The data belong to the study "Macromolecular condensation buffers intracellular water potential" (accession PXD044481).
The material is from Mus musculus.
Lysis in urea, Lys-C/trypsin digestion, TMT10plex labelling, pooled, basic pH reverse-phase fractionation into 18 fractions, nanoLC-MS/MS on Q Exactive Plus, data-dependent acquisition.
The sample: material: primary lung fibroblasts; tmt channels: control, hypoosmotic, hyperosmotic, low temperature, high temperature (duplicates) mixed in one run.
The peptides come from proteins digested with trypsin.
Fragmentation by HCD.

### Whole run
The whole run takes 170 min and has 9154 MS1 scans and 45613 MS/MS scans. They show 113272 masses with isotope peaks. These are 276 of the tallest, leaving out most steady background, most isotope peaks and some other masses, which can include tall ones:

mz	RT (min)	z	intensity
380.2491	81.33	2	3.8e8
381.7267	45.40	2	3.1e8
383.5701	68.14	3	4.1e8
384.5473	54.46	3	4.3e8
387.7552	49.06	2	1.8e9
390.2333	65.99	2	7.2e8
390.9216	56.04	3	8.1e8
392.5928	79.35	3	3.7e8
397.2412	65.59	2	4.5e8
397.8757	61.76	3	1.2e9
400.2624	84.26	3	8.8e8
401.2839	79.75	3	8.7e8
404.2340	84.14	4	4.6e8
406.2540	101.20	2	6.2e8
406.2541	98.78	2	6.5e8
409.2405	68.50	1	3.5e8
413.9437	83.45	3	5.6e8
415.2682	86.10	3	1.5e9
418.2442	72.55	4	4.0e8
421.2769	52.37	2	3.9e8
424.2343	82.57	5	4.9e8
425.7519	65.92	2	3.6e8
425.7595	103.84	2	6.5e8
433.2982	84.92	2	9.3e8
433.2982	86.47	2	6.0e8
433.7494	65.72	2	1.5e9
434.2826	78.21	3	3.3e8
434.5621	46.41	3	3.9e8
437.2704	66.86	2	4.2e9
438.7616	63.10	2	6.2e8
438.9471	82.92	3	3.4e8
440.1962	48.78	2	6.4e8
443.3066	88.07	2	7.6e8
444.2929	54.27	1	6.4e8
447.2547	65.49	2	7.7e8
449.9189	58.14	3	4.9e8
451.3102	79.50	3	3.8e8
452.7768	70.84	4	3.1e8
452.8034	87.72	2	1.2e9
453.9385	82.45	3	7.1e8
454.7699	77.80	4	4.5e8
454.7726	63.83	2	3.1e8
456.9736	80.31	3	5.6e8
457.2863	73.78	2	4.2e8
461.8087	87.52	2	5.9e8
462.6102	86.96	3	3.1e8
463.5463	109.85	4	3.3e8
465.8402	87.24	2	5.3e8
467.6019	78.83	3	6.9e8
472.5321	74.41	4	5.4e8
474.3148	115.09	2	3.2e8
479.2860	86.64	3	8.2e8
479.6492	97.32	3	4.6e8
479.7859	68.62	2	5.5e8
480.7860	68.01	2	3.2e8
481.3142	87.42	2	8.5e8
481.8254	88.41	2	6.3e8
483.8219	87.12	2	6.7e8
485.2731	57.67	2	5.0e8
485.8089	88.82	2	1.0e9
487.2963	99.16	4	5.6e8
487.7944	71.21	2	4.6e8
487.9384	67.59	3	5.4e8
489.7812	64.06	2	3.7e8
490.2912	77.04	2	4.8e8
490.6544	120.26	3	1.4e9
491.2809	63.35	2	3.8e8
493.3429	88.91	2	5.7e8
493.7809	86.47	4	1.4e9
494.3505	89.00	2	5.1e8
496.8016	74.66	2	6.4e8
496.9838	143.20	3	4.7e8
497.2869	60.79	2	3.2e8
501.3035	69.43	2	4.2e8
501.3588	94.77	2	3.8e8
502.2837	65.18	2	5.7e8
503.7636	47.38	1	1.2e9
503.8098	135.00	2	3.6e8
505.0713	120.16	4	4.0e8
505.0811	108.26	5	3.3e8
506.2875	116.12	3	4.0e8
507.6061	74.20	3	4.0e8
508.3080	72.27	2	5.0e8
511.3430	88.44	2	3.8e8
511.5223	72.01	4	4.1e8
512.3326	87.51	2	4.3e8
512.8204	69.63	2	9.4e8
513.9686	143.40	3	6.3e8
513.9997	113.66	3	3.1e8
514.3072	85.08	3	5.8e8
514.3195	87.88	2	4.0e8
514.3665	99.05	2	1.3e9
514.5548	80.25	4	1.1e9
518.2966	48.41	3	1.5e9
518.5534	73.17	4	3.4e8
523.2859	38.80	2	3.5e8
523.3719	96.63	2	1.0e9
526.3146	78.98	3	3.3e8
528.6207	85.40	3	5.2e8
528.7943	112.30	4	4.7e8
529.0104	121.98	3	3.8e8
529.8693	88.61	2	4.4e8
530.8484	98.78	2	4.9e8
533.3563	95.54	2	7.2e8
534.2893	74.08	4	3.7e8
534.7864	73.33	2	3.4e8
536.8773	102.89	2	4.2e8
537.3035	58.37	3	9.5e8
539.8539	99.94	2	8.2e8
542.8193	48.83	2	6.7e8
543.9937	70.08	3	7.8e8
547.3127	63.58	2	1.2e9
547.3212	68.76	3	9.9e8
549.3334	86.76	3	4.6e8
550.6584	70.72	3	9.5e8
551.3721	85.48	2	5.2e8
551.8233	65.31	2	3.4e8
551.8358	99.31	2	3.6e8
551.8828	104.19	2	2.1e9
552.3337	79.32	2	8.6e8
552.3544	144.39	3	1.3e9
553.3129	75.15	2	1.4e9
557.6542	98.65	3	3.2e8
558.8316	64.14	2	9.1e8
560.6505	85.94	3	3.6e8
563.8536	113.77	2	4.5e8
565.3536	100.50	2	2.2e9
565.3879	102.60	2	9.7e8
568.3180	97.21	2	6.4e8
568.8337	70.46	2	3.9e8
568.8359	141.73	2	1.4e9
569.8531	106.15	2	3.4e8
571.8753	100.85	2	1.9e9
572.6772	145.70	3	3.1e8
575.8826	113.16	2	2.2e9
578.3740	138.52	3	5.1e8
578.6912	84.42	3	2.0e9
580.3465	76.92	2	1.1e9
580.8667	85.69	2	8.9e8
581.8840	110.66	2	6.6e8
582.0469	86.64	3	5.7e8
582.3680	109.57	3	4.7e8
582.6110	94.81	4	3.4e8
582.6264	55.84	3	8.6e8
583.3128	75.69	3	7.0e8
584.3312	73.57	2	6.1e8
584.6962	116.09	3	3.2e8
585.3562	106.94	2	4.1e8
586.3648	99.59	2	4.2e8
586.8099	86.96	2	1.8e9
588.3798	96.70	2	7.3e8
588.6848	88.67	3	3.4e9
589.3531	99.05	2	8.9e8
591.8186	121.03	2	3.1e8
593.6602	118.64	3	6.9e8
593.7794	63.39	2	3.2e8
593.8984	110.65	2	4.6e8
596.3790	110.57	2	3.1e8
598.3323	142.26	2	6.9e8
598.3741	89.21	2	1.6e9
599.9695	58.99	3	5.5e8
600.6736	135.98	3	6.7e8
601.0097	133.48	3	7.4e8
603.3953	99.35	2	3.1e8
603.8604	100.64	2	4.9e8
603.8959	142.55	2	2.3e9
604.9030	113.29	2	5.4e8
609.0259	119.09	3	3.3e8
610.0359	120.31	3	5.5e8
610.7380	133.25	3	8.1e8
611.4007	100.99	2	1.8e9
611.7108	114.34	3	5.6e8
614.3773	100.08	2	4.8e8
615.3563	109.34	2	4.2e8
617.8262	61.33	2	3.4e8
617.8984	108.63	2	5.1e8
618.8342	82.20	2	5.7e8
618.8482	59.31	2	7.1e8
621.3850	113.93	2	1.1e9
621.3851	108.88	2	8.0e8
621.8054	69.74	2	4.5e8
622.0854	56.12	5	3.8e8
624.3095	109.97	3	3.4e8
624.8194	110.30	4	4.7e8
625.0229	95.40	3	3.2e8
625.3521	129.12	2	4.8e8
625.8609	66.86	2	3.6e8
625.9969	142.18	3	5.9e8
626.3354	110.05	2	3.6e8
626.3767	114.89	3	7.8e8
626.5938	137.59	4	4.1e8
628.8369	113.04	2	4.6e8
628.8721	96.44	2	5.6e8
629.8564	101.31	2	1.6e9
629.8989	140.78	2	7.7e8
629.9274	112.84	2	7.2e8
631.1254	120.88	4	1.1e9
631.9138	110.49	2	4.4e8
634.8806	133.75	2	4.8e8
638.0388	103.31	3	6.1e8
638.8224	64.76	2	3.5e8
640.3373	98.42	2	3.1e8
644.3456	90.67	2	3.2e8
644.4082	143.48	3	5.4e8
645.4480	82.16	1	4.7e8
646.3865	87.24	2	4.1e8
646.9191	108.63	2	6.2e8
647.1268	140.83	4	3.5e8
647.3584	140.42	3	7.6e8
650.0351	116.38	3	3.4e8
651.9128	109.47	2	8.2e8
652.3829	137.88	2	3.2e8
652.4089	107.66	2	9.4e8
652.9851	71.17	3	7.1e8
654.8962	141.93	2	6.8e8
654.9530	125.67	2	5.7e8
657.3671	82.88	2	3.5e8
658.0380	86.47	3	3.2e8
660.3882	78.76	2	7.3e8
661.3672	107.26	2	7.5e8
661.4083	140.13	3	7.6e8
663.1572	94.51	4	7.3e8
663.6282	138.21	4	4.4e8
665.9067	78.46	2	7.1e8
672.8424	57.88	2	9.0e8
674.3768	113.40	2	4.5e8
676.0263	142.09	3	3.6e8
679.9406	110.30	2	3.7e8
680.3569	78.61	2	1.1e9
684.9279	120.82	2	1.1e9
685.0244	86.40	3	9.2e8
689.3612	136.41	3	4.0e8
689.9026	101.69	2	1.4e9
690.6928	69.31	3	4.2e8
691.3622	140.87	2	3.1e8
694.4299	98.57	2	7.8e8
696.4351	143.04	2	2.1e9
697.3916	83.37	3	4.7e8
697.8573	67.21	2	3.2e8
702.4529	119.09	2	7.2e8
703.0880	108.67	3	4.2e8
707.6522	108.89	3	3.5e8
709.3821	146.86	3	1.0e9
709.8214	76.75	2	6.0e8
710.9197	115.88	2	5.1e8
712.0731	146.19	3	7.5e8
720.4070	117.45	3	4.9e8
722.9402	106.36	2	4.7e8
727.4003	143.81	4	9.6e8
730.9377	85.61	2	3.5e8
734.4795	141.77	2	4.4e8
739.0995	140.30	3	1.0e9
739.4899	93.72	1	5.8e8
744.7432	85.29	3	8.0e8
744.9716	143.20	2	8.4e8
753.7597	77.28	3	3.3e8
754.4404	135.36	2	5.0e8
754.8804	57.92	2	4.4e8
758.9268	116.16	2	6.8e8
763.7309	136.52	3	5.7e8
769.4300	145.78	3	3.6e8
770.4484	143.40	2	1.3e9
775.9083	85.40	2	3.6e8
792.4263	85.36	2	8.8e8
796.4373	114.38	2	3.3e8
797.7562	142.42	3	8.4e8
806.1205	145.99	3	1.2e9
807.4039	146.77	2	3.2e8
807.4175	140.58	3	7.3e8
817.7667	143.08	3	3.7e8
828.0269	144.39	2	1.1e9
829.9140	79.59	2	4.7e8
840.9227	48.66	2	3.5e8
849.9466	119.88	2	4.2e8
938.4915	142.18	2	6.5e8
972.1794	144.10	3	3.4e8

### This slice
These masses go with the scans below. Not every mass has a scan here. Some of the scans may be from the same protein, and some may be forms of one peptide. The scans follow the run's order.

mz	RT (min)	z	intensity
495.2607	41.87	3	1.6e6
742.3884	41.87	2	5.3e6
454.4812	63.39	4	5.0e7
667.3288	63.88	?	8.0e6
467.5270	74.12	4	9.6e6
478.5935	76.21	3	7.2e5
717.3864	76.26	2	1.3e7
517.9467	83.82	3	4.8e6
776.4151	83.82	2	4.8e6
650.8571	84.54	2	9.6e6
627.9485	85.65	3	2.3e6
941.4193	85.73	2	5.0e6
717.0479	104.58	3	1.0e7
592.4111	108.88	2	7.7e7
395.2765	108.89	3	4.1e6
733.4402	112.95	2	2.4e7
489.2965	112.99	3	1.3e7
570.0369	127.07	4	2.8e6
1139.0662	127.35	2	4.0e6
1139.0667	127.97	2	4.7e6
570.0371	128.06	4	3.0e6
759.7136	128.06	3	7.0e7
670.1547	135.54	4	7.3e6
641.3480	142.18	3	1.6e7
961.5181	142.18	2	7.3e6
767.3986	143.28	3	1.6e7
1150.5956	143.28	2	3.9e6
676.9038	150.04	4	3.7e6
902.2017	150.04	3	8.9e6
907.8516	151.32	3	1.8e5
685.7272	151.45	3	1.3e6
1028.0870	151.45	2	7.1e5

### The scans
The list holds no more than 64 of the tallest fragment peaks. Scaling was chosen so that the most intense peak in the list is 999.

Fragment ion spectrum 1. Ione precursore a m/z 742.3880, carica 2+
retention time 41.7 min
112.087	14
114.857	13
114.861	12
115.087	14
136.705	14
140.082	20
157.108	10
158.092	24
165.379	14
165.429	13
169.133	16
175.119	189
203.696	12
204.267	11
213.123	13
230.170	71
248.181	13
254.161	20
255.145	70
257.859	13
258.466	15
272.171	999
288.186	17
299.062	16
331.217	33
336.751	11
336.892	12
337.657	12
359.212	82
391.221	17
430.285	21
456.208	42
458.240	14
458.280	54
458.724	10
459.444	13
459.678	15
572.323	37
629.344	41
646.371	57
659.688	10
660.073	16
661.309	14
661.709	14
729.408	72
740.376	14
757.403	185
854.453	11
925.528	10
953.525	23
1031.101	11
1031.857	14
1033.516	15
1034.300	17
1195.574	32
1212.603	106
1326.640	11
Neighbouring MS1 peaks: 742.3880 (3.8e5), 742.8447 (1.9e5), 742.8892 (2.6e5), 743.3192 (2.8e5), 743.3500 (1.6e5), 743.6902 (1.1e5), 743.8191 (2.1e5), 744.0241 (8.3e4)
Candidate: [TMT6plex]-EVNGQPVGSDPR (near certain, 99%)
Identified fragments:
- y1, 175.119
- y2, 272.171
- b1, 359.212
- b2, 458.280
- b3, 572.323
- b4, 629.344
- b5, 757.403
- b6, 854.453
- b7, 953.525
- b10, 1212.603
- y1-H2O, 157.108
- y1-NH3, 158.092
- y2-H2O, 254.161
- y2-NH3, 255.145
- b5-NH3, 740.376
- b10-NH3, 1195.574
- a1, 331.217
- a2, 430.285
- a5, 729.408
- a7, 925.528
- internal PVGSD, 456.208
- imm R-NH3, 112.087
- whole tag, 230.170

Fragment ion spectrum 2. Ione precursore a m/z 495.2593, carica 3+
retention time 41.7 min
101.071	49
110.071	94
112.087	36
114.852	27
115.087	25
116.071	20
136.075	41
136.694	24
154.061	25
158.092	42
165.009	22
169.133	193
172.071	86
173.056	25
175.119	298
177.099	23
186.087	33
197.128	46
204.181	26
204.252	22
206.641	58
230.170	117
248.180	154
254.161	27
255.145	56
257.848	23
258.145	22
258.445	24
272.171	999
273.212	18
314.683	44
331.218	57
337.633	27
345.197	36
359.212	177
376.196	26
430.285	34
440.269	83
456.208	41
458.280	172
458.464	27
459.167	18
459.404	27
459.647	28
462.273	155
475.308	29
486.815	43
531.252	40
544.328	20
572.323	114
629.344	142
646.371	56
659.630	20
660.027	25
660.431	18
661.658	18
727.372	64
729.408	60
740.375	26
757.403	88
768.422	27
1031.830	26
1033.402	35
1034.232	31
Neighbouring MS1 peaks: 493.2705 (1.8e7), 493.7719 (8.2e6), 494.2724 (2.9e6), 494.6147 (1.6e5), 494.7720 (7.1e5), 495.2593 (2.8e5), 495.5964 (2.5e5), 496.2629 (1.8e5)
Same neutral mass as scan 1, in a different charge state and at about the same time. Shared peaks include that scan's b1, b2, b3, b4, b5, y1 and y2.
Candidate: [TMT6plex]-EVNGQPVGSDPR (near certain, 99%)
Identified fragments:
- y1, 175.119
- y2, 272.171
- y5, 531.252
- y7, 727.372
- b1, 359.212
- b2, 458.280
- b3, 572.323
- b4, 629.344
- b5, 757.403
- y1-NH3, 158.092
- y2-H2O, 254.161
- y2-NH3, 255.145
- b2-H2O, 440.269
- b5-NH3, 740.375
- a1, 331.218
- a2, 430.285
- a3, 544.328
- a5, 729.408
- internal PV-CO, 169.133
- internal NG, 172.071
- internal GQ, 186.087
- internal PV, 197.128
- internal PVGSD, 456.208
- imm Q, 101.071
- imm R-NH3, 112.087
- whole tag, 230.170

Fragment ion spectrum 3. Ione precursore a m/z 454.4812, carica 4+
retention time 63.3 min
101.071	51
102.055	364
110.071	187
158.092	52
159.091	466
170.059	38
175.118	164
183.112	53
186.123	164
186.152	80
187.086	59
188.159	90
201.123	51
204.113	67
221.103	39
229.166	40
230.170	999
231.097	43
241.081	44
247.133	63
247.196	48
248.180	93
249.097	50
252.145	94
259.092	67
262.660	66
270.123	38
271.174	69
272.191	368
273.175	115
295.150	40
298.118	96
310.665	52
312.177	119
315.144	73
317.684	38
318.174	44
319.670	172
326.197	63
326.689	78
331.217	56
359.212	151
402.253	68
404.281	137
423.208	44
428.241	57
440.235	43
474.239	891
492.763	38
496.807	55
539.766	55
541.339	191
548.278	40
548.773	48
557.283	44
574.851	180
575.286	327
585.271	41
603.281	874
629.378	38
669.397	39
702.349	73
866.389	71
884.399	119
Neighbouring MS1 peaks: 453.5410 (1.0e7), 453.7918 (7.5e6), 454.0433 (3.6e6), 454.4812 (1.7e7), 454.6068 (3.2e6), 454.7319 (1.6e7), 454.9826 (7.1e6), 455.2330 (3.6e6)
Candidate: no reliable match

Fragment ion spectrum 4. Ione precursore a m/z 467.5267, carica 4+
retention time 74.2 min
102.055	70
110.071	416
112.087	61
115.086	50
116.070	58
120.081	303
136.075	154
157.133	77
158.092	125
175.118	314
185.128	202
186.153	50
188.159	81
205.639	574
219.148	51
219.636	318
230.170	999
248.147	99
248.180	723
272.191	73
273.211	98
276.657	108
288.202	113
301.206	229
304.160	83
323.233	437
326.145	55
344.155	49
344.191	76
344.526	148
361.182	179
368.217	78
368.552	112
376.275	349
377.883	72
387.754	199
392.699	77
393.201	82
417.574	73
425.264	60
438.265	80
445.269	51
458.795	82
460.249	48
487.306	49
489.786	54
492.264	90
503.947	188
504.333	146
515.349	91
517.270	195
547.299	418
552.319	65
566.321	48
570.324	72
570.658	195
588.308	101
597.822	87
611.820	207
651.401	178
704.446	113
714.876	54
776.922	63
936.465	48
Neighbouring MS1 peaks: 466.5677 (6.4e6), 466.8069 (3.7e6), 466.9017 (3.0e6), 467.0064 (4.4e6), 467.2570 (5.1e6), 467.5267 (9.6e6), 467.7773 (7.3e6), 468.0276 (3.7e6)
Candidate: [TMT6plex]-FDK[TMT6plex]EDEIRK[TMT6plex] (near certain, 99%)
Identified fragments:
- y1, 376.275
- y3++, 323.233
- y4++, 387.754
- y5++, 445.269
- b2, 492.264
- b3++, 425.264
- b4++, 489.786
- b5++, 547.299
- b6++, 611.820
- y2-NH3, 515.349
- imm E, 102.055
- imm R-NH3, 112.087
- imm F, 120.081
- whole tag, 230.170

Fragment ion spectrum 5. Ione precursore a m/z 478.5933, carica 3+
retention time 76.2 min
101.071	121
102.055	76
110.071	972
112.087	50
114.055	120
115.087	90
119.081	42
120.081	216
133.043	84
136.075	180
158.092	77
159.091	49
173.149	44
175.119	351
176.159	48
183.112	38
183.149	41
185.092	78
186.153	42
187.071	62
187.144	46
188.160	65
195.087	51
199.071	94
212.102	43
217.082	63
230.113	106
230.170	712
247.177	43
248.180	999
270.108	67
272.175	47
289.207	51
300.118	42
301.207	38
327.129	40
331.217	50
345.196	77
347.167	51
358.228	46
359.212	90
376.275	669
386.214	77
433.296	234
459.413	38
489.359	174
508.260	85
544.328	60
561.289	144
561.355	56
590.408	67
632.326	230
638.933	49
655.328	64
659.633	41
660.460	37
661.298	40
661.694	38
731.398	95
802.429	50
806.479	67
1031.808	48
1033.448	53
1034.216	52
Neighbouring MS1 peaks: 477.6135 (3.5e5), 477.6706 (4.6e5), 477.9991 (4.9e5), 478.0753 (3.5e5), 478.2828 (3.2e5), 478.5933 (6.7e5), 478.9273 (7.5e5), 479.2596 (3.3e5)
Candidate: [Acetyl]-AADTQVSETLK[TMT6plex] (near certain, 99%)
Identified fragments:
- y1, 376.275
- y2, 489.359
- y3, 590.408
- y5, 806.479
- b1, 114.055
- b2, 185.092
- b3, 300.118
- imm Q, 101.071
- imm E, 102.055
- whole tag, 230.170

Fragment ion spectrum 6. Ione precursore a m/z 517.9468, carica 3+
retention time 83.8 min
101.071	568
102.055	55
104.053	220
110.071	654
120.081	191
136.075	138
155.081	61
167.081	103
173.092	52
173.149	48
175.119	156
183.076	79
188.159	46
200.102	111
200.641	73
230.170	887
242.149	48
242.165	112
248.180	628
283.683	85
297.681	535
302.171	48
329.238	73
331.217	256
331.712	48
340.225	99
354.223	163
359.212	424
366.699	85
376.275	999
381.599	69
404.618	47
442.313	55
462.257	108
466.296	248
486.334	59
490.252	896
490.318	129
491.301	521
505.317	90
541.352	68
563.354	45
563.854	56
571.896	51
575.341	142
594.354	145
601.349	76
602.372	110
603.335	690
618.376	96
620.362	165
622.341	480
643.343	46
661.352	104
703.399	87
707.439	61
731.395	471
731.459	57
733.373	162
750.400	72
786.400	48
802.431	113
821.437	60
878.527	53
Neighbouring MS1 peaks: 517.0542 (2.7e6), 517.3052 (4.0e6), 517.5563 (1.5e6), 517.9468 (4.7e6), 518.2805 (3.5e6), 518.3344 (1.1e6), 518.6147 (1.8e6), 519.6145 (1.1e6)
Candidate: [TMT6plex]-EMLQAQMDK[TMT6plex] (near certain, 99%)
Identified fragments:
- y1, 376.275
- y2, 491.301
- y3, 622.341
- y4, 750.400
- y5, 821.437
- b1, 359.212
- b2, 490.252
- b3, 603.335
- b4, 731.395
- b5, 802.431
- y4-NH3, 733.373
- y4-H2O++, 366.699
- a1, 331.217
- a2, 462.257
- a3, 575.341
- a4, 703.399
- internal QA, 200.102
- internal LQ, 242.149
- imm Q, 101.071
- imm E, 102.055
- imm M, 104.053
- whole tag, 230.170

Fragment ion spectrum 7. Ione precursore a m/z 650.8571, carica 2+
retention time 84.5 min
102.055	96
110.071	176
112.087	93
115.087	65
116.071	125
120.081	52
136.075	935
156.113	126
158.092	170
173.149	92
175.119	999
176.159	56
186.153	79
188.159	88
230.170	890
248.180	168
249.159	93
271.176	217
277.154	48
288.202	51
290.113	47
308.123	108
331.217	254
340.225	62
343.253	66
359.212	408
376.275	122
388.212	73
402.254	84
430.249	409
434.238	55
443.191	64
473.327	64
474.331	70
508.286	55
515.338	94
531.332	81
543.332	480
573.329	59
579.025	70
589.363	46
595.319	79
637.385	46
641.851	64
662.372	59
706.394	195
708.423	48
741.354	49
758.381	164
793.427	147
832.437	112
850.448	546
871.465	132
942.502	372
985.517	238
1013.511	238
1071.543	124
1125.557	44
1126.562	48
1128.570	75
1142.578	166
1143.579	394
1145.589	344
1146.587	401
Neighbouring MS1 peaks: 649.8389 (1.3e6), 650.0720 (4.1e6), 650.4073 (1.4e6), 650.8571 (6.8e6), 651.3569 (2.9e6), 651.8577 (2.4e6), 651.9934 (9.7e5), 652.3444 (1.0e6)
Candidate: [TMT6plex]-EAIYSGYIR (near certain, 99%)
Identified fragments:
- y1, 175.119
- y2, 288.202
- y4, 508.286
- y5, 595.319
- y6, 758.381
- y7, 871.465
- y8, 942.502
- b1, 359.212
- b2, 430.249
- b3, 543.332
- b4, 706.394
- b5, 793.427
- b6, 850.448
- b7, 1013.511
- y1-NH3, 158.092
- y2-NH3, 271.176
- y3-NH3, 434.238
- y6-NH3, 741.354
- b6-H2O, 832.437
- a1, 331.217
- a2, 402.254
- a3, 515.338
- a7, 985.517
- precursor-H2O++, 641.851
- internal IY-CO, 249.159
- internal IY, 277.154
- internal YSG-H2O, 290.113
- internal YSG, 308.123
- imm E, 102.055
- imm R-NH3, 112.087
- imm Y, 136.075
- whole tag, 230.170

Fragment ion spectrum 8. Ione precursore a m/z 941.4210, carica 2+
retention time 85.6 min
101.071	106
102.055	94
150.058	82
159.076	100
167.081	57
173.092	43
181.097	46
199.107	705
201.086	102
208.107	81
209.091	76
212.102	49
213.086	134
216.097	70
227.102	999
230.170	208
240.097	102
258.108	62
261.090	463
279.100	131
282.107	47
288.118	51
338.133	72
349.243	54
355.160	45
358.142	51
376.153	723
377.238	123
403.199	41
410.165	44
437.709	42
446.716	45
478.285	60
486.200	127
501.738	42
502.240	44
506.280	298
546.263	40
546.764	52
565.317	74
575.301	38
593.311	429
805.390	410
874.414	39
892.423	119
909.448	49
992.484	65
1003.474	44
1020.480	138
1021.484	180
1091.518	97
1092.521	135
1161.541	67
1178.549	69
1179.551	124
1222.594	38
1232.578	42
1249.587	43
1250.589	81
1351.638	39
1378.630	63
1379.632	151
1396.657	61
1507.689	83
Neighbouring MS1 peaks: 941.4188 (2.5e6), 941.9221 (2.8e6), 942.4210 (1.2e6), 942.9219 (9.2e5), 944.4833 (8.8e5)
Candidate: [TMT6plex]-FESPDSQASAEQPEM (near certain, 99%)
Identified fragments:
- y1, 150.058
- y2, 279.100
- y3, 376.153
- b1, 377.238
- b2, 506.280
- b3, 593.311
- b5, 805.390
- b6, 892.423
- b7, 1020.480
- b8, 1091.518
- b9, 1178.549
- b10, 1249.587
- b11, 1378.630
- y2-H2O, 261.090
- y3-H2O, 358.142
- y4-H2O, 486.200
- b3-H2O, 575.301
- b6-H2O, 874.414
- a1, 349.243
- a2, 478.285
- a3, 565.317
- a7, 992.484
- internal AS, 159.076
- internal AE-CO, 173.092
- internal PE-CO, 199.107
- internal AE, 201.086
- internal PE-H2O, 209.091
- internal PD, 213.086
- internal SQ, 216.097
- internal PE, 227.102
- internal EQ-H2O, 240.097
- internal EQ, 258.108
- internal SAE, 288.118
- internal EQP, 355.160
- imm Q, 101.071
- imm E, 102.055
- whole tag, 230.170

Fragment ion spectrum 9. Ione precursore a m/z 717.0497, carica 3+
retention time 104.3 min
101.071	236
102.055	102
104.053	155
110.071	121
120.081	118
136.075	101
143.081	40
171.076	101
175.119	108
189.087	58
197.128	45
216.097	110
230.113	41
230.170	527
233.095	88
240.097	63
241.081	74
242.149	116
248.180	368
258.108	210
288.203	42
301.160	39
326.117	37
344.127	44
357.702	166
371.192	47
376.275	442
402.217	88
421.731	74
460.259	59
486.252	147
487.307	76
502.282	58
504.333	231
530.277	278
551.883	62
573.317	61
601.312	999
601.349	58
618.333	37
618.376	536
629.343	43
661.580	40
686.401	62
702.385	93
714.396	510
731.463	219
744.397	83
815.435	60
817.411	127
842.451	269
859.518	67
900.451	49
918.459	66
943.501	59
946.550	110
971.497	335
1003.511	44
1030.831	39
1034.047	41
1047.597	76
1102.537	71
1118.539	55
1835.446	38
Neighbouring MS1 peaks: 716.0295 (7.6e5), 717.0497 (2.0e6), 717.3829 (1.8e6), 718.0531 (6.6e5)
Candidate: [TMT6plex]-GDGAALQEMTSQINQK[TMT6plex] (near certain, 99%)
Identified fragments:
- y1, 376.275
- y2, 504.333
- y3, 618.376
- y4, 731.463
- y5, 859.518
- y6, 946.550
- y7, 1047.597
- b2, 402.217
- b4, 530.277
- b5, 601.312
- b6, 714.396
- b7, 842.451
- b8, 971.497
- b9, 1102.537
- y2-NH3, 487.307
- y3-NH3, 601.349
- a4, 502.282
- a5, 573.317
- a6, 686.401
- a8, 943.501
- internal AA, 143.081
- internal TS-H2O, 171.076
- internal TS, 189.087
- internal SQ, 216.097
- internal QE-CO, 230.113
- internal MT, 233.095
- internal QE-H2O, 240.097
- internal LQ, 242.149
- internal QE, 258.108
- internal LQE, 371.192
- imm Q, 101.071
- imm E, 102.055
- imm M, 104.053
- whole tag, 230.170

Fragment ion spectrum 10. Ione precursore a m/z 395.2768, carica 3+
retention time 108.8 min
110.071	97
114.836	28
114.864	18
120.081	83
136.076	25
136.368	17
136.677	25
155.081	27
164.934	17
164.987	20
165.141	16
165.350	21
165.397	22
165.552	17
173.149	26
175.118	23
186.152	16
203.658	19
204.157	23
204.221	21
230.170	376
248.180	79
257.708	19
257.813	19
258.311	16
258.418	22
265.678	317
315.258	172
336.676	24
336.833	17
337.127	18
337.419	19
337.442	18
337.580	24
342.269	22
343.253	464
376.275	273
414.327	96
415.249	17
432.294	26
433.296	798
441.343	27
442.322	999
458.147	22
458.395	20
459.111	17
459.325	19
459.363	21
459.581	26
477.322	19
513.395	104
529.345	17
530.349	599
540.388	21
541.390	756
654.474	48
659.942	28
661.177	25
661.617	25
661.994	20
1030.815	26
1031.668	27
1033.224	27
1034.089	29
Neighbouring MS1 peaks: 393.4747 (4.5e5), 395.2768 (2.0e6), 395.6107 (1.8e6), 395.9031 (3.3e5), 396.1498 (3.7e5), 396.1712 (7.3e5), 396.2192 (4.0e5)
Candidate: [TMT6plex]-IVVIPGK[TMT6plex] (near certain, 99%)
Identified fragments:
- y1, 376.275
- y2, 433.296
- y3, 530.349
- y3++, 265.678
- b1, 343.253
- b2, 442.322
- b3, 541.390
- b4, 654.474
- a1, 315.258
- a2, 414.327
- a3, 513.395
- internal PG, 155.081
- whole tag, 230.170

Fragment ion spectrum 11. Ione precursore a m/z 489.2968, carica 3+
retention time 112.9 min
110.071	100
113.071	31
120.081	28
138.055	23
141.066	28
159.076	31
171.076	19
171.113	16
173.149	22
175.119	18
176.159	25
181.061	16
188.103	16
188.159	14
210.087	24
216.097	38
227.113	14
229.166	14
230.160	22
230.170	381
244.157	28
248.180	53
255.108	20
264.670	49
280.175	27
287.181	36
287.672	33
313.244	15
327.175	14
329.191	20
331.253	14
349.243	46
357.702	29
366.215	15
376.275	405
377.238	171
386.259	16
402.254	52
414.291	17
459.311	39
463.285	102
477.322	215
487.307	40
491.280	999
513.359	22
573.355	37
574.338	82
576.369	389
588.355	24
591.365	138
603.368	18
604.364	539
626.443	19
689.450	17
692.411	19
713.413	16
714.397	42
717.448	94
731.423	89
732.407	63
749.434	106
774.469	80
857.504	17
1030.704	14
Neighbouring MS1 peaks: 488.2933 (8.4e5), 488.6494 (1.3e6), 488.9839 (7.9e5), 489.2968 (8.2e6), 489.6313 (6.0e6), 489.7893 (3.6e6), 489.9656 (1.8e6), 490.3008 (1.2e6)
Candidate: [TMT6plex]-FNILGTNTK[TMT6plex] (near certain, 99%)
Identified fragments:
- y1, 376.275
- y2, 477.322
- y3, 591.365
- y4, 692.411
- y5, 749.434
- b1, 377.238
- b2, 491.280
- b3, 604.364
- b4, 717.448
- b5, 774.469
- y2-H2O, 459.311
- y2-H2O++, 230.160
- y3-H2O, 573.355
- y3-NH3, 574.338
- y3-H2O++, 287.181
- y3-NH3++, 287.672
- y5-H2O, 731.423
- y5-NH3, 732.407
- y5-H2O++, 366.215
- b6-H2O, 857.504
- a1, 349.243
- a2, 463.285
- a3, 576.369
- a4, 689.450
- internal GT-H2O, 141.066
- internal GT, 159.076
- internal LG, 171.113
- internal TN-CO, 188.103
- internal TN, 216.097
- imm F, 120.081
- whole tag, 230.170

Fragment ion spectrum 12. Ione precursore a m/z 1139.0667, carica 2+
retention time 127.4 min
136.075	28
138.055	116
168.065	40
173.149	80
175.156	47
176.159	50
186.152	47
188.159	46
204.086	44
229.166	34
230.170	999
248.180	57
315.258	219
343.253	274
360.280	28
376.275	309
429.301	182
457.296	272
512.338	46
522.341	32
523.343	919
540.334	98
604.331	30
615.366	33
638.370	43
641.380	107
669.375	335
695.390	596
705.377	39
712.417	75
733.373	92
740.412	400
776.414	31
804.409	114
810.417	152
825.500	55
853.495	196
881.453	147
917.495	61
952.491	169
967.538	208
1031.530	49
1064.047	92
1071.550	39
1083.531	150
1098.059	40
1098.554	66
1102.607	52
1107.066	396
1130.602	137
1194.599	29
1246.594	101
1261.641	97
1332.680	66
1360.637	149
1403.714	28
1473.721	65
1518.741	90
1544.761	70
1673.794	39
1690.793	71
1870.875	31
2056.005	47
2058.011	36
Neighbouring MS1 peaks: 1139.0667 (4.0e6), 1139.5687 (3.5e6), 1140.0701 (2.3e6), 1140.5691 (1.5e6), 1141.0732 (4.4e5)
Candidate: [TMT6plex]-LNM[Oxidation]EAINYMAADGDFK[TMT6plex] (near certain, 99%)
Identified fragments:
- y1, 376.275
- y2, 523.343
- y3, 638.370
- y4, 695.390
- y5, 810.417
- y6, 881.453
- y7, 952.491
- y8, 1083.531
- y9, 1246.594
- y10, 1360.637
- y11, 1473.721
- y12, 1544.761
- y13, 1673.794
- b1, 343.253
- b2, 457.296
- b3, 604.331
- b4, 733.373
- b5, 804.409
- b6, 917.495
- b7, 1031.530
- b8, 1194.599
- y15-CH4SO, 1870.875
- b3-CH4SO, 540.334
- b4-CH4SO, 669.375
- b5-CH4SO, 740.412
- b6-CH4SO, 853.495
- b7-CH4SO, 967.538
- b8-CH4SO, 1130.602
- b9-CH4SO, 1261.641
- b10-CH4SO, 1332.680
- b11-CH4SO, 1403.714
- b12-CH4SO, 1518.741
- b14-CH4SO, 1690.793
- a1, 315.258
- a2, 429.301
- a4, 705.377
- a5, 776.414
- precursor-CH4SO++, 1107.066
- imm Y, 136.075
- whole tag, 230.170

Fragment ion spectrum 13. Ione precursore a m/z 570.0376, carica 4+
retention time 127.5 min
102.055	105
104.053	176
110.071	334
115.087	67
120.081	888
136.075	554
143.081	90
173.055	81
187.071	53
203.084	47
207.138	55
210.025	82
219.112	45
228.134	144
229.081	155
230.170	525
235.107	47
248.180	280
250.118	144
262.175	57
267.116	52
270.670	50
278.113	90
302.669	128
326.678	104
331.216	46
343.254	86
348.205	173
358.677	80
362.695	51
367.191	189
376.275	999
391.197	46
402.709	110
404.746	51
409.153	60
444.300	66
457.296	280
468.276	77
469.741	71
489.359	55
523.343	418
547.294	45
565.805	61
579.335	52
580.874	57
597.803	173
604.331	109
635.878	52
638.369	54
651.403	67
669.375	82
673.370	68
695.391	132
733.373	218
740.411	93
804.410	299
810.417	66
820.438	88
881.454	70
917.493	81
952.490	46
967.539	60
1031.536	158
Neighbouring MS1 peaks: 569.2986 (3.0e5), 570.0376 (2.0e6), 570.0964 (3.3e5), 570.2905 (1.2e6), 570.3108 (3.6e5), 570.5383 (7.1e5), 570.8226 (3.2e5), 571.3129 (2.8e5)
Same neutral mass as scan 12, at another charge and at about the same time. Recurring here: that scan's b7, y1, y2, y3, y4, y5, y6 and y7.
Candidate: [TMT6plex]-LNM[Oxidation]EAINYMAADGDFK[TMT6plex] (near certain, 99%)
Identified fragments:
- y1, 376.275
- y2, 523.343
- y2++, 262.175
- y3, 638.369
- y4, 695.391
- y5, 810.417
- y6, 881.454
- y7, 952.490
- b1, 343.254
- b2, 457.296
- b3, 604.331
- b4, 733.373
- b5, 804.410
- b6, 917.493
- b7, 1031.536
- b4-CH4SO, 669.375
- b5-CH4SO, 740.411
- b7-CH4SO, 967.539
- internal AA-CO, 115.087
- internal AA, 143.081
- internal DG, 173.055
- internal AD, 187.071
- internal MA, 203.084
- internal IN, 228.134
- internal NY-CO, 250.118
- internal NY, 278.113
- internal INY, 391.197
- internal NYM, 409.153
- imm E, 102.055
- imm M, 104.053
- imm F, 120.081
- imm Y, 136.075
- whole tag, 230.170

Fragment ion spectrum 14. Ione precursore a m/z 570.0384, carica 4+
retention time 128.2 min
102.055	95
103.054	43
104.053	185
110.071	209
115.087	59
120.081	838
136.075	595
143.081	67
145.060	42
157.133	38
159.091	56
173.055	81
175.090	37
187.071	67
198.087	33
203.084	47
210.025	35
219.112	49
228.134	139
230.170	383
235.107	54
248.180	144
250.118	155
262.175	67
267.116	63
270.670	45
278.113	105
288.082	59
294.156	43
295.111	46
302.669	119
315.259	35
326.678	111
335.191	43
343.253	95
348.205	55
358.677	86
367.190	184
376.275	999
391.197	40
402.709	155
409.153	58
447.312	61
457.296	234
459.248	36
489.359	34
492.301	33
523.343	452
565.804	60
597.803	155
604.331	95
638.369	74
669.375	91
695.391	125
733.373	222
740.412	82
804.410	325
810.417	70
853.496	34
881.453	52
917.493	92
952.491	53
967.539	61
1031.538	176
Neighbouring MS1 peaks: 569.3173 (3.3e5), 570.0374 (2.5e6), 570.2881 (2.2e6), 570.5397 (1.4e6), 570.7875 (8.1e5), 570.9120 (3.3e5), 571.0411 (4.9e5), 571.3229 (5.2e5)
The same precursor as scan 13. Recurring here: that scan's y1, y2, y2++, y3, y4, y5, y6 and y7.
Candidate: [TMT6plex]-LNM[Oxidation]EAINYMAADGDFK[TMT6plex] (near certain, 99%)
Identified fragments:
- y1, 376.275
- y2, 523.343
- y2++, 262.175
- y3, 638.369
- y4, 695.391
- y5, 810.417
- y6, 881.453
- y7, 952.491
- b1, 343.253
- b2, 457.296
- b3, 604.331
- b4, 733.373
- b5, 804.410
- b6, 917.493
- b7, 1031.538
- b4-CH4SO, 669.375
- b5-CH4SO, 740.412
- b6-CH4SO, 853.496
- b7-CH4SO, 967.539
- a1, 315.259
- internal AA-CO, 115.087
- internal AA, 143.081
- internal DG-CO, 145.060
- internal DG, 173.055
- internal MA-CO, 175.090
- internal AD, 187.071
- internal MA, 203.084
- internal IN, 228.134
- internal NY-CO, 250.118
- internal YM-CO, 267.116
- internal NY, 278.113
- internal DGD, 288.082
- internal YM, 295.111
- internal INY, 391.197
- internal NYM, 409.153
- imm E, 102.055
- imm M, 104.053
- imm F, 120.081
- imm Y, 136.075
- whole tag, 230.170

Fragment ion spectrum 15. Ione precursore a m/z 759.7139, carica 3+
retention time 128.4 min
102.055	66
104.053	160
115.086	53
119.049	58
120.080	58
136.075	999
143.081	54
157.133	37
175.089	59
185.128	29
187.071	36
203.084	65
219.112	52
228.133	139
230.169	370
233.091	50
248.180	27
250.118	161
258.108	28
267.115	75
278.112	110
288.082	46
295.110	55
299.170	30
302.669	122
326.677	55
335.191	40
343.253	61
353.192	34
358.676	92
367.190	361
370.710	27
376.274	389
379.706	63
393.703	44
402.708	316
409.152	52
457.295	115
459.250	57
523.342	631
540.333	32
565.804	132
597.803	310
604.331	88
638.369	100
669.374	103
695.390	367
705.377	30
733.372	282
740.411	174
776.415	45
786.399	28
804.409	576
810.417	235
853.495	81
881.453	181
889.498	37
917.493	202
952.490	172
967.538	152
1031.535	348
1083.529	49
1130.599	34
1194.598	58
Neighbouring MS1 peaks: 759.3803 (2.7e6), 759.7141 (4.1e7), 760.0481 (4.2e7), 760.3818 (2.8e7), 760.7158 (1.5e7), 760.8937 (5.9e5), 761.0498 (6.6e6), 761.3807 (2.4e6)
Same neutral mass as scan 12, in a different charge state. Shared peaks include that scan's y1, y2, y3, y4, y5, y6, y7 and y8.
Candidate: [TMT6plex]-LNM[Oxidation]EAINYMAADGDFK[TMT6plex] (near certain, 99%)
Identified fragments:
- y1, 376.274
- y2, 523.342
- y3, 638.369
- y4, 695.390
- y5, 810.417
- y6, 881.453
- y7, 952.490
- y8, 1083.529
- b1, 343.253
- b2, 457.295
- b3, 604.331
- b4, 733.372
- b5, 804.409
- b6, 917.493
- b7, 1031.535
- b8, 1194.598
- b3-CH4SO, 540.333
- b4-CH4SO, 669.374
- b5-CH4SO, 740.411
- b5-H2O, 786.399
- b6-CH4SO, 853.495
- b7-CH4SO, 967.538
- b8-CH4SO, 1130.599
- a4, 705.377
- a5, 776.415
- a6, 889.498
- internal AA-CO, 115.086
- internal AA, 143.081
- internal AI-CO, 157.133
- internal MA-CO, 175.089
- internal AI, 185.128
- internal AD, 187.071
- internal MA, 203.084
- internal IN, 228.133
- internal NY-CO, 250.118
- internal AAD, 258.108
- internal YM-CO, 267.115
- internal NY, 278.112
- internal DGD, 288.082
- internal YM, 295.110
- internal AIN, 299.170
- internal NYM, 409.152
- imm E, 102.055
- imm M, 104.053
- imm F, 120.080
- imm Y, 136.075
- whole tag, 230.169

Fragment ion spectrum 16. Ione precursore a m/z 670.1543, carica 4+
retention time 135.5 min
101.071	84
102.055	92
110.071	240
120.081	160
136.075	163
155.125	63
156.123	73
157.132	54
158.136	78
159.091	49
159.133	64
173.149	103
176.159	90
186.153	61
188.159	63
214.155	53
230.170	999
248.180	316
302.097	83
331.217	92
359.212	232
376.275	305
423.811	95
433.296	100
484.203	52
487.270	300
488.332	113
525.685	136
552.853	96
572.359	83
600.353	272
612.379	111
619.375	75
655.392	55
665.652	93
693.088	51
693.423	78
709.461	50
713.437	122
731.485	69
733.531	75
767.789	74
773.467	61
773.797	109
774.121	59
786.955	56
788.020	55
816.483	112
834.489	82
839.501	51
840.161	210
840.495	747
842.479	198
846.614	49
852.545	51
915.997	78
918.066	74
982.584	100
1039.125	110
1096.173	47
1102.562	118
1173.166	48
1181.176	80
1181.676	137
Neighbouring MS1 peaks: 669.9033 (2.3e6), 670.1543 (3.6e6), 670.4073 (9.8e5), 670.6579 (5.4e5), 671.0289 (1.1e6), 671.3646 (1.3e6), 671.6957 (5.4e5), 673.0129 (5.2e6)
Candidate: [TMT6plex]-EQIIEMELK[TMT6plex]EEIK[TMT6plex]K[TMT6plex] at M+1 (near certain, 99%)
Identified fragments:
- y1, 376.275
- y2, 733.531
- y3, 846.614
- y3++, 423.811
- y4++, 488.332
- y5++, 552.853
- y6++, 731.485
- y7++, 788.020
- y7+++, 525.685
- y8++, 852.545
- y9++, 918.066
- y9+++, 612.379
- y10++, 982.584
- y10+++, 655.392
- y11++, 1039.125
- y11+++, 693.088
- y13+++, 773.467
- b1, 359.212
- b2, 487.270
- b3, 600.353
- b4, 713.437
- b5, 842.479
- b7, 1102.562
- b9++, 786.955
- b11++, 915.997
- a1, 331.217
- a3, 572.359
- precursor-NH3++++, 665.652
- imm Q, 101.071
- imm E, 102.055
- whole tag, 230.170
- y11+++ 13C, 693.423
- y13+++ 13C, 773.797

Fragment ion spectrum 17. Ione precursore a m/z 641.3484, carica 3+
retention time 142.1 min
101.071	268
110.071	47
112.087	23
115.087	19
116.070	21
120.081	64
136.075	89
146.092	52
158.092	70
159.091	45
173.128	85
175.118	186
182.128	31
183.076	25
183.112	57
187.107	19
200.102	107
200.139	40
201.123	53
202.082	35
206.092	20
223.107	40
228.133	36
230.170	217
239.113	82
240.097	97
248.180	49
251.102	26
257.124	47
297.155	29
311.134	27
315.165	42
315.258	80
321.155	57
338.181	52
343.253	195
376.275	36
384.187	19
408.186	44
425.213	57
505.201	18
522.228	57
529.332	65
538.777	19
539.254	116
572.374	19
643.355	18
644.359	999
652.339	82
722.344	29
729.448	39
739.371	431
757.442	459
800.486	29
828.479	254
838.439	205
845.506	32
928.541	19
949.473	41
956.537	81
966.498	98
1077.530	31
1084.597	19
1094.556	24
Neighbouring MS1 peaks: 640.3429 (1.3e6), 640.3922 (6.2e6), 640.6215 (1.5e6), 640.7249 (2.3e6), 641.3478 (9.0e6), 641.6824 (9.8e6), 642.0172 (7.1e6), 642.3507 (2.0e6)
Candidate: [TMT6plex]-IWDLAQQVSLNSYR (near certain, 99%)
Identified fragments:
- y1, 175.118
- y2, 338.181
- y3, 425.213
- y4, 539.254
- y5, 652.339
- y6, 739.371
- y7, 838.439
- y8, 966.498
- y9, 1094.556
- b1, 343.253
- b2, 529.332
- b3, 644.359
- b4, 757.442
- b5, 828.479
- b6, 956.537
- b7, 1084.597
- y1-NH3, 158.092
- y2-NH3, 321.155
- y3-NH3, 408.186
- y4-NH3, 522.228
- y6-NH3, 722.344
- y8-NH3, 949.473
- y9-NH3, 1077.530
- y9-H2O++, 538.777
- a1, 315.258
- a4, 729.448
- a5, 800.486
- a6, 928.541
- internal SL-CO, 173.128
- internal SL-H2O, 183.112
- internal VS, 187.107
- internal AQ, 200.102
- internal QV-CO, 200.139
- internal SL, 201.123
- internal NS, 202.082
- internal SY-CO, 223.107
- internal QV, 228.133
- internal SY, 251.102
- internal QQ, 257.124
- internal QVS-H2O, 297.155
- internal QVS, 315.165
- imm Q, 101.071
- imm R-NH3, 112.087
- imm Y, 136.075
- imm W, 159.091
- whole tag, 230.170

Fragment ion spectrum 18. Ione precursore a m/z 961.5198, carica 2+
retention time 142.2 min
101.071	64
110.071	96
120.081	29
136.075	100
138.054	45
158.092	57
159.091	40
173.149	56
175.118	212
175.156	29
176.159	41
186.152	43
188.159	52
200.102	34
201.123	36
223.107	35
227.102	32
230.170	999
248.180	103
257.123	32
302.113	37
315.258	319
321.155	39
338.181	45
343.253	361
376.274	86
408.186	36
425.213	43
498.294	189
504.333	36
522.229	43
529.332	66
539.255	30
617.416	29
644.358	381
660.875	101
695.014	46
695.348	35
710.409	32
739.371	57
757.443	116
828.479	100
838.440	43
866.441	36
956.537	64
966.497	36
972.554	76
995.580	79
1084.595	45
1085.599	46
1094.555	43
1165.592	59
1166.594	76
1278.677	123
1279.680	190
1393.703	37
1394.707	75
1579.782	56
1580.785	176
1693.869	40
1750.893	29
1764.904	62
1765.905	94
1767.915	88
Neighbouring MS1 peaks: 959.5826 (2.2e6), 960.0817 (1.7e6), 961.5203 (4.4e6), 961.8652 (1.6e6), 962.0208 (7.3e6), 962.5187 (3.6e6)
The same neutral mass as scan 17, in a different charge state and at about the same time. Shared peaks include scan 17's y1, y2, y3, y4, y6, y7, y8 and y9.
Candidate: [TMT6plex]-IWDLAQQVSLNSYR (near certain, 99%)
Identified fragments:
- y1, 175.118
- y2, 338.181
- y3, 425.213
- y4, 539.255
- y6, 739.371
- y7, 838.440
- y8, 966.497
- y9, 1094.555
- y10, 1165.592
- y11, 1278.677
- y12, 1393.703
- y13, 1579.782
- b1, 343.253
- b2, 529.332
- b3, 644.358
- b4, 757.443
- b5, 828.479
- b6, 956.537
- b7, 1084.595
- y1-NH3, 158.092
- y2-NH3, 321.155
- y3-NH3, 408.186
- y4-NH3, 522.229
- a1, 315.258
- internal AQ, 200.102
- internal SL, 201.123
- internal QQ, 257.123
- internal WD, 302.113
- imm Q, 101.071
- imm Y, 136.075
- imm W, 159.091
- whole tag, 230.170
- b7 13C, 1085.599
- y10 13C, 1166.594
- y11 13C, 1279.680

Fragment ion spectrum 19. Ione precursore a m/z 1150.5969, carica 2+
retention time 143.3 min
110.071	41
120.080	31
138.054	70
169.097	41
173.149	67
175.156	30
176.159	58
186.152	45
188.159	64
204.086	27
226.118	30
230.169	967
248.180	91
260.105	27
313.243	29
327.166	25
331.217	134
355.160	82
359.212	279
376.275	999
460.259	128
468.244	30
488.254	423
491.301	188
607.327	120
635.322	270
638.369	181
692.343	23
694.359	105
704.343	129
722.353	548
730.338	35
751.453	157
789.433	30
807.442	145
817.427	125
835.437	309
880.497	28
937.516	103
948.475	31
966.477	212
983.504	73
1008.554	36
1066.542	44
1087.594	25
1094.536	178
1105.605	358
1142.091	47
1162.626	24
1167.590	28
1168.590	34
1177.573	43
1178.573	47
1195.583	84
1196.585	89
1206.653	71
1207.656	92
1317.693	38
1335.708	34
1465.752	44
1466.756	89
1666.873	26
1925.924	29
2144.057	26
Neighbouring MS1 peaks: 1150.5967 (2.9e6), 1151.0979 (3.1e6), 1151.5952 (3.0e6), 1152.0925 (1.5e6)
Candidate: [TMT6plex]-EEFSIMQTPAGELFDK[TMT6plex] (near certain, 99%)
Identified fragments:
- y1, 376.275
- y2, 491.301
- y3, 638.369
- y4, 751.453
- y5, 880.497
- y6, 937.516
- y7, 1008.554
- y8, 1105.605
- y9, 1206.653
- y11, 1465.752
- b1, 359.212
- b2, 488.254
- b3, 635.322
- b4, 722.353
- b5, 835.437
- b6, 966.477
- b7, 1094.536
- b8, 1195.583
- y8-H2O, 1087.594
- y10-NH3, 1317.693
- b4-H2O, 704.343
- b5-H2O, 817.427
- b6-H2O, 948.475
- b8-H2O, 1177.573
- a1, 331.217
- a2, 460.259
- a3, 607.327
- a4, 694.359
- a5, 807.442
- a7, 1066.542
- a8, 1167.590
- precursor-NH3++, 1142.091
- internal PA, 169.097
- internal PAG, 226.118
- internal MQ, 260.105
- internal QTP, 327.166
- internal PAGE, 355.160
- internal PAGEL, 468.244
- imm F, 120.080
- whole tag, 230.169
- a8 13C, 1168.590
- b8-H2O 13C, 1178.573
- b8 13C, 1196.585
- y9 13C, 1207.656

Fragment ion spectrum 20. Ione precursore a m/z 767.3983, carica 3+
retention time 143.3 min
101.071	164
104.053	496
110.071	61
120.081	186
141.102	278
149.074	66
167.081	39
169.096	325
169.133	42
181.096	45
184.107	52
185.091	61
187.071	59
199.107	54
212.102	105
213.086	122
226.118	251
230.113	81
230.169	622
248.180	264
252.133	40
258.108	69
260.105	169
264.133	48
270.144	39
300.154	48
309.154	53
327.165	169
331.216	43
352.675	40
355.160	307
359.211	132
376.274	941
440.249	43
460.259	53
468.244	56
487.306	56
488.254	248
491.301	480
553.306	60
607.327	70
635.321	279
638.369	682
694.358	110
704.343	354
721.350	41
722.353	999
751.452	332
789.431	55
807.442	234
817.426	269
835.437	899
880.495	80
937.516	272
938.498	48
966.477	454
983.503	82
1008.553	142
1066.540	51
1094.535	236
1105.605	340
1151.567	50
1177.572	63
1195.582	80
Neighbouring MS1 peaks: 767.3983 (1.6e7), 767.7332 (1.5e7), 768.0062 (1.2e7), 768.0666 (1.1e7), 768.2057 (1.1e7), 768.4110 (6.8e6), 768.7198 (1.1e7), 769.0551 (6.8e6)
The same neutral mass as scan 19, in a different charge state and at about the same time. Shared peaks include that scan's y1, y2, y3, y4, y5, y6, y7 and y8.
Candidate: [TMT6plex]-EEFSIMQTPAGELFDK[TMT6plex] (near certain, 99%)
Identified fragments:
- y1, 376.274
- y2, 491.301
- y3, 638.369
- y4, 751.452
- y5, 880.495
- y6, 937.516
- y7, 1008.553
- y8, 1105.605
- y8++, 553.306
- b1, 359.211
- b2, 488.254
- b3, 635.321
- b4, 722.353
- b5, 835.437
- b6, 966.477
- b7, 1094.535
- b8, 1195.582
- b4-H2O, 704.343
- b5-H2O, 817.426
- b8-H2O, 1177.572
- a1, 331.216
- a2, 460.259
- a3, 607.327
- a4, 694.358
- a5, 807.442
- a7, 1066.540
- internal PA-CO, 141.102
- internal PA, 169.096
- internal TP-H2O, 181.096
- internal GE, 187.071
- internal TP, 199.107
- internal QT-H2O, 212.102
- internal PAG, 226.118
- internal QT, 230.113
- internal TPA-H2O, 252.133
- internal AGE, 258.108
- internal MQ, 260.105
- internal TPA, 270.144
- internal GEL, 300.154
- internal QTP-H2O, 309.154
- internal QTP, 327.165
- internal PAGE, 355.160
- internal PAGEL, 468.244
- imm Q, 101.071
- imm M, 104.053
- imm F, 120.081
- whole tag, 230.169

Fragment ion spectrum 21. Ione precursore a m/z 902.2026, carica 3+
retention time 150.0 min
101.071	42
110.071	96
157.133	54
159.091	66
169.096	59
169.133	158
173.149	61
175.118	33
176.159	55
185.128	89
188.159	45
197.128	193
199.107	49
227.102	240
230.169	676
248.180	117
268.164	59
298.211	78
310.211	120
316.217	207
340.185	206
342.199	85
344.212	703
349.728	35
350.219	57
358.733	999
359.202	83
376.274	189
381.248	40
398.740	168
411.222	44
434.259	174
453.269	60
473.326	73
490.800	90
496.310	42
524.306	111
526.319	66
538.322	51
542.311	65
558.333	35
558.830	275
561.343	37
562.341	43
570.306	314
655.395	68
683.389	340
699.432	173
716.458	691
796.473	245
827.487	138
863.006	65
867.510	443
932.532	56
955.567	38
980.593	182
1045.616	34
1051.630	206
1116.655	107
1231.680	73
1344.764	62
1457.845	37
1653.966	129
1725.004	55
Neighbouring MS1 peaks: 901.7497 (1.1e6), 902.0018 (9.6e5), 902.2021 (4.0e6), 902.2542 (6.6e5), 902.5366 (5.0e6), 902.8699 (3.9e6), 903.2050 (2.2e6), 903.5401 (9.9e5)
Candidate: [TMT6plex]-NPEILAIAPVLLDALTDPSRK[TMT6plex] (near certain, 99%)
Identified fragments:
- y1, 376.274
- y4, 716.458
- y4++, 358.733
- y6, 932.532
- y7, 1045.616
- y8, 1116.655
- y8++, 558.830
- y9, 1231.680
- y10, 1344.764
- y11, 1457.845
- y13, 1653.966
- y13++, 827.487
- y14, 1725.004
- y14++, 863.006
- b1, 344.212
- b3, 570.306
- b4, 683.389
- b5, 796.473
- b6, 867.510
- b7, 980.593
- b8, 1051.630
- y4-NH3, 699.432
- y4-H2O++, 349.728
- y4-NH3++, 350.219
- a1, 316.217
- a3, 542.311
- a4, 655.395
- internal LA-CO, 157.133
- internal AP, 169.096
- internal PV-CO, 169.133
- internal LA, 185.128
- internal PV, 197.128
- internal PE-CO, 199.107
- internal PE, 227.102
- internal APV, 268.164
- internal ILA, 298.211
- internal PVL, 310.211
- internal PEI, 340.185
- internal LLD, 342.199
- internal IAPV, 381.248
- internal PEIL, 453.269
- internal PEILA, 524.306
- internal PVLLD, 538.322
- whole tag, 230.169

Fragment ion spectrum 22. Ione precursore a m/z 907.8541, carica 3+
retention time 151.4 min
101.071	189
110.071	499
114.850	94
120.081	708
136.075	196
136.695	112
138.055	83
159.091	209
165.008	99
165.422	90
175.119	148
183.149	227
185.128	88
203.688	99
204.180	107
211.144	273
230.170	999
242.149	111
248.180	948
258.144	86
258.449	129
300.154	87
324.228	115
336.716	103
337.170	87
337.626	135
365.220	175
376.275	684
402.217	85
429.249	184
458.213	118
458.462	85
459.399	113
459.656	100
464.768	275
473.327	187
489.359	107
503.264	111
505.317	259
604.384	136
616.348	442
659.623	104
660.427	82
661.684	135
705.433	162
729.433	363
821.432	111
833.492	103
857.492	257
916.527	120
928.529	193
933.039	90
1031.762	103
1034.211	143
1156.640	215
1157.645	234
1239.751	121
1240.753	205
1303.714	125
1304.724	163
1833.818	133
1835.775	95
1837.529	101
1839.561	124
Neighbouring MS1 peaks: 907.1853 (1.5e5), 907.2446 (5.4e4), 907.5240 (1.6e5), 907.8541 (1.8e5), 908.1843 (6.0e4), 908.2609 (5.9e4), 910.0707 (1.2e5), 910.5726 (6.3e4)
Candidate: [TMT6plex]-GDTLLQALDFLPLLM[Oxidation]QTVEK[TMT6plex] at M+2 (very likely, 90%); or [TMT6plex]-GDTLLQALDFLP[Oxidation]LLMQTVEK[TMT6plex] at M+2 (long shot, 5%)
Identified fragments under the best match:
- y1, 376.275
- y2, 505.317
- y3, 604.384
- y4, 705.433
- y5, 833.492
- b2, 402.217
- b3, 503.264
- b4, 616.348
- b5, 729.433
- b6, 857.492
- b7, 928.529
- b9, 1156.640
- b10, 1303.714
- y6-CH4SO, 916.527
- y9-CH4SO, 1239.751
- internal ALD, 300.154
- internal LPL, 324.228
- imm Q, 101.071
- imm F, 120.081
- whole tag, 230.170
- b9 13C, 1157.645
- y9-CH4SO 13C, 1240.753
- b10 13C, 1304.724

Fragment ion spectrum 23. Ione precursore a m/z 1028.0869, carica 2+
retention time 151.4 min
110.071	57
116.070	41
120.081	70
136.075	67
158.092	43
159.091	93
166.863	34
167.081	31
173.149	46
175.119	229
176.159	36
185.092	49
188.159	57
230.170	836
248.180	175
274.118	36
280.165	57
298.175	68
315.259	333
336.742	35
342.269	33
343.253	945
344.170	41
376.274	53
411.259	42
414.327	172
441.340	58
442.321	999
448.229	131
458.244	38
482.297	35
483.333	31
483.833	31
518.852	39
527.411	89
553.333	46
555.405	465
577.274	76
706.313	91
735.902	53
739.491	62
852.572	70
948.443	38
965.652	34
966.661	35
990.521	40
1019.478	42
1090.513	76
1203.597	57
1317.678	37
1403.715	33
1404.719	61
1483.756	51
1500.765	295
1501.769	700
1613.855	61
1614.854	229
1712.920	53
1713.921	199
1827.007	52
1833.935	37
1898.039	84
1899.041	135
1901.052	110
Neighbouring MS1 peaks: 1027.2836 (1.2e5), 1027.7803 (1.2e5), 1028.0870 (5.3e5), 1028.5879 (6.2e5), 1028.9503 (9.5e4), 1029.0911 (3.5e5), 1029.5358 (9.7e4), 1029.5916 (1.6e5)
Candidate: [TMT6plex]-LVLPSLLAALEEESWR (near certain, 99%)
Identified fragments:
- y1, 175.119
- y3, 448.229
- y4, 577.274
- y5, 706.313
- y7, 948.443
- y8, 1019.478
- y9, 1090.513
- y10, 1203.597
- y12, 1403.715
- y13, 1500.765
- y14, 1613.855
- y15, 1712.920
- b1, 343.253
- b2, 442.321
- b3, 555.405
- b5, 739.491
- b6, 852.572
- b7, 965.652
- y1-NH3, 158.092
- y2-NH3, 344.170
- a1, 315.259
- a2, 414.327
- a3, 527.411
- internal PS-H2O, 167.081
- internal PS, 185.092
- internal SW, 274.118
- internal LPS-H2O, 280.165
- internal LPS, 298.175
- internal LPSL, 411.259
- internal PSLLA, 482.297
- internal PSLLAA, 553.333
- imm W, 159.091
- whole tag, 230.170
- b7 13C, 966.661

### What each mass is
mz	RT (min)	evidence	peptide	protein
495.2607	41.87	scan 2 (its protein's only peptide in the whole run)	[TMT6plex]-EVNGQPVGSDPR	Mpp2 (rests on one peptide)
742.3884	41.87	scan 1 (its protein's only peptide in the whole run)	[TMT6plex]-EVNGQPVGSDPR	Mpp2 (rests on one peptide)
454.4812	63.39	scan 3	unknown	-
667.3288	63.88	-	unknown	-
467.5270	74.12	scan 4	[TMT6plex]-FDK[TMT6plex]EDEIRK[TMT6plex]	Gcn1
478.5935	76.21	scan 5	[Acetyl]-AADTQVSETLK[TMT6plex]	Gcn1
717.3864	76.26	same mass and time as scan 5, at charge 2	[Acetyl]-AADTQVSETLK[TMT6plex]	Gcn1
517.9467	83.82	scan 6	[TMT6plex]-EMLQAQMDK[TMT6plex]	Gcn1
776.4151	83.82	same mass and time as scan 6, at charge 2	[TMT6plex]-EMLQAQMDK[TMT6plex]	Gcn1
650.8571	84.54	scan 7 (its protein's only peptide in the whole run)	[TMT6plex]-EAIYSGYIR	Smchd1 (rests on one peptide)
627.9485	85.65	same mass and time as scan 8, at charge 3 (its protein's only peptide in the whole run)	[TMT6plex]-FESPDSQASAEQPEM	Vps26a (rests on one peptide)
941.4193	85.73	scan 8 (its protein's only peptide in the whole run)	[TMT6plex]-FESPDSQASAEQPEM	Vps26a (rests on one peptide)
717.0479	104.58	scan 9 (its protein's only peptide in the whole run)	[TMT6plex]-GDGAALQEMTSQINQK[TMT6plex]	Tsr2 (rests on one peptide)
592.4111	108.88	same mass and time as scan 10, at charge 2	[TMT6plex]-IVVIPGK[TMT6plex]	Carm1
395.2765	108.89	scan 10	[TMT6plex]-IVVIPGK[TMT6plex]	Carm1
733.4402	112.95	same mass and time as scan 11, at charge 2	[TMT6plex]-FNILGTNTK[TMT6plex]	Stat3
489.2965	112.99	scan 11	[TMT6plex]-FNILGTNTK[TMT6plex]	Stat3
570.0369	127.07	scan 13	[TMT6plex]-LNM[Oxidation]EAINYMAADGDFK[TMT6plex]	Lgals1
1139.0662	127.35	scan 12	[TMT6plex]-LNM[Oxidation]EAINYMAADGDFK[TMT6plex]	Lgals1
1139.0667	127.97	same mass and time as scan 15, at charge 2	[TMT6plex]-LNM[Oxidation]EAINYMAADGDFK[TMT6plex]	Lgals1
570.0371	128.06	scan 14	[TMT6plex]-LNM[Oxidation]EAINYMAADGDFK[TMT6plex]	Lgals1
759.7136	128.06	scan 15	[TMT6plex]-LNM[Oxidation]EAINYMAADGDFK[TMT6plex]	Lgals1
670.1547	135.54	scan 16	[TMT6plex]-EQIIEMELK[TMT6plex]EEIK[TMT6plex]K[TMT6plex] at M+1	Gcn1
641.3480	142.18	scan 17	[TMT6plex]-IWDLAQQVSLNSYR	Wdr77
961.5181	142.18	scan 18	[TMT6plex]-IWDLAQQVSLNSYR	Wdr77
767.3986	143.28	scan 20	[TMT6plex]-EEFSIMQTPAGELFDK[TMT6plex]	Gcn1
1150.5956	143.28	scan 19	[TMT6plex]-EEFSIMQTPAGELFDK[TMT6plex]	Gcn1
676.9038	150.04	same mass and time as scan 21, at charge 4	[TMT6plex]-NPEILAIAPVLLDALTDPSRK[TMT6plex]	Gcn1
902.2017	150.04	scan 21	[TMT6plex]-NPEILAIAPVLLDALTDPSRK[TMT6plex]	Gcn1
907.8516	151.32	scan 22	[TMT6plex]-GDTLLQALDFLPLLM[Oxidation]QTVEK[TMT6plex] at M+2 (site uncertain)	Gcn1
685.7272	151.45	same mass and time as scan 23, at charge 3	[TMT6plex]-LVLPSLLAALEEESWR	Gcn1
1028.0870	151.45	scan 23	[TMT6plex]-LVLPSLLAALEEESWR	Gcn1

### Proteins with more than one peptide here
- Scans 4, 5, 6, 16, 19, 20, 21, 22 and 23: 8 peptides of Stalled ribosome sensor GCN1 (Gcn1, E9PVA8). These scans cover residues 2-12, 456-475, 761-776, 803-816, 832-840, 1135-1143, 1497-1512 and 1571-1591 of its 2671 residues.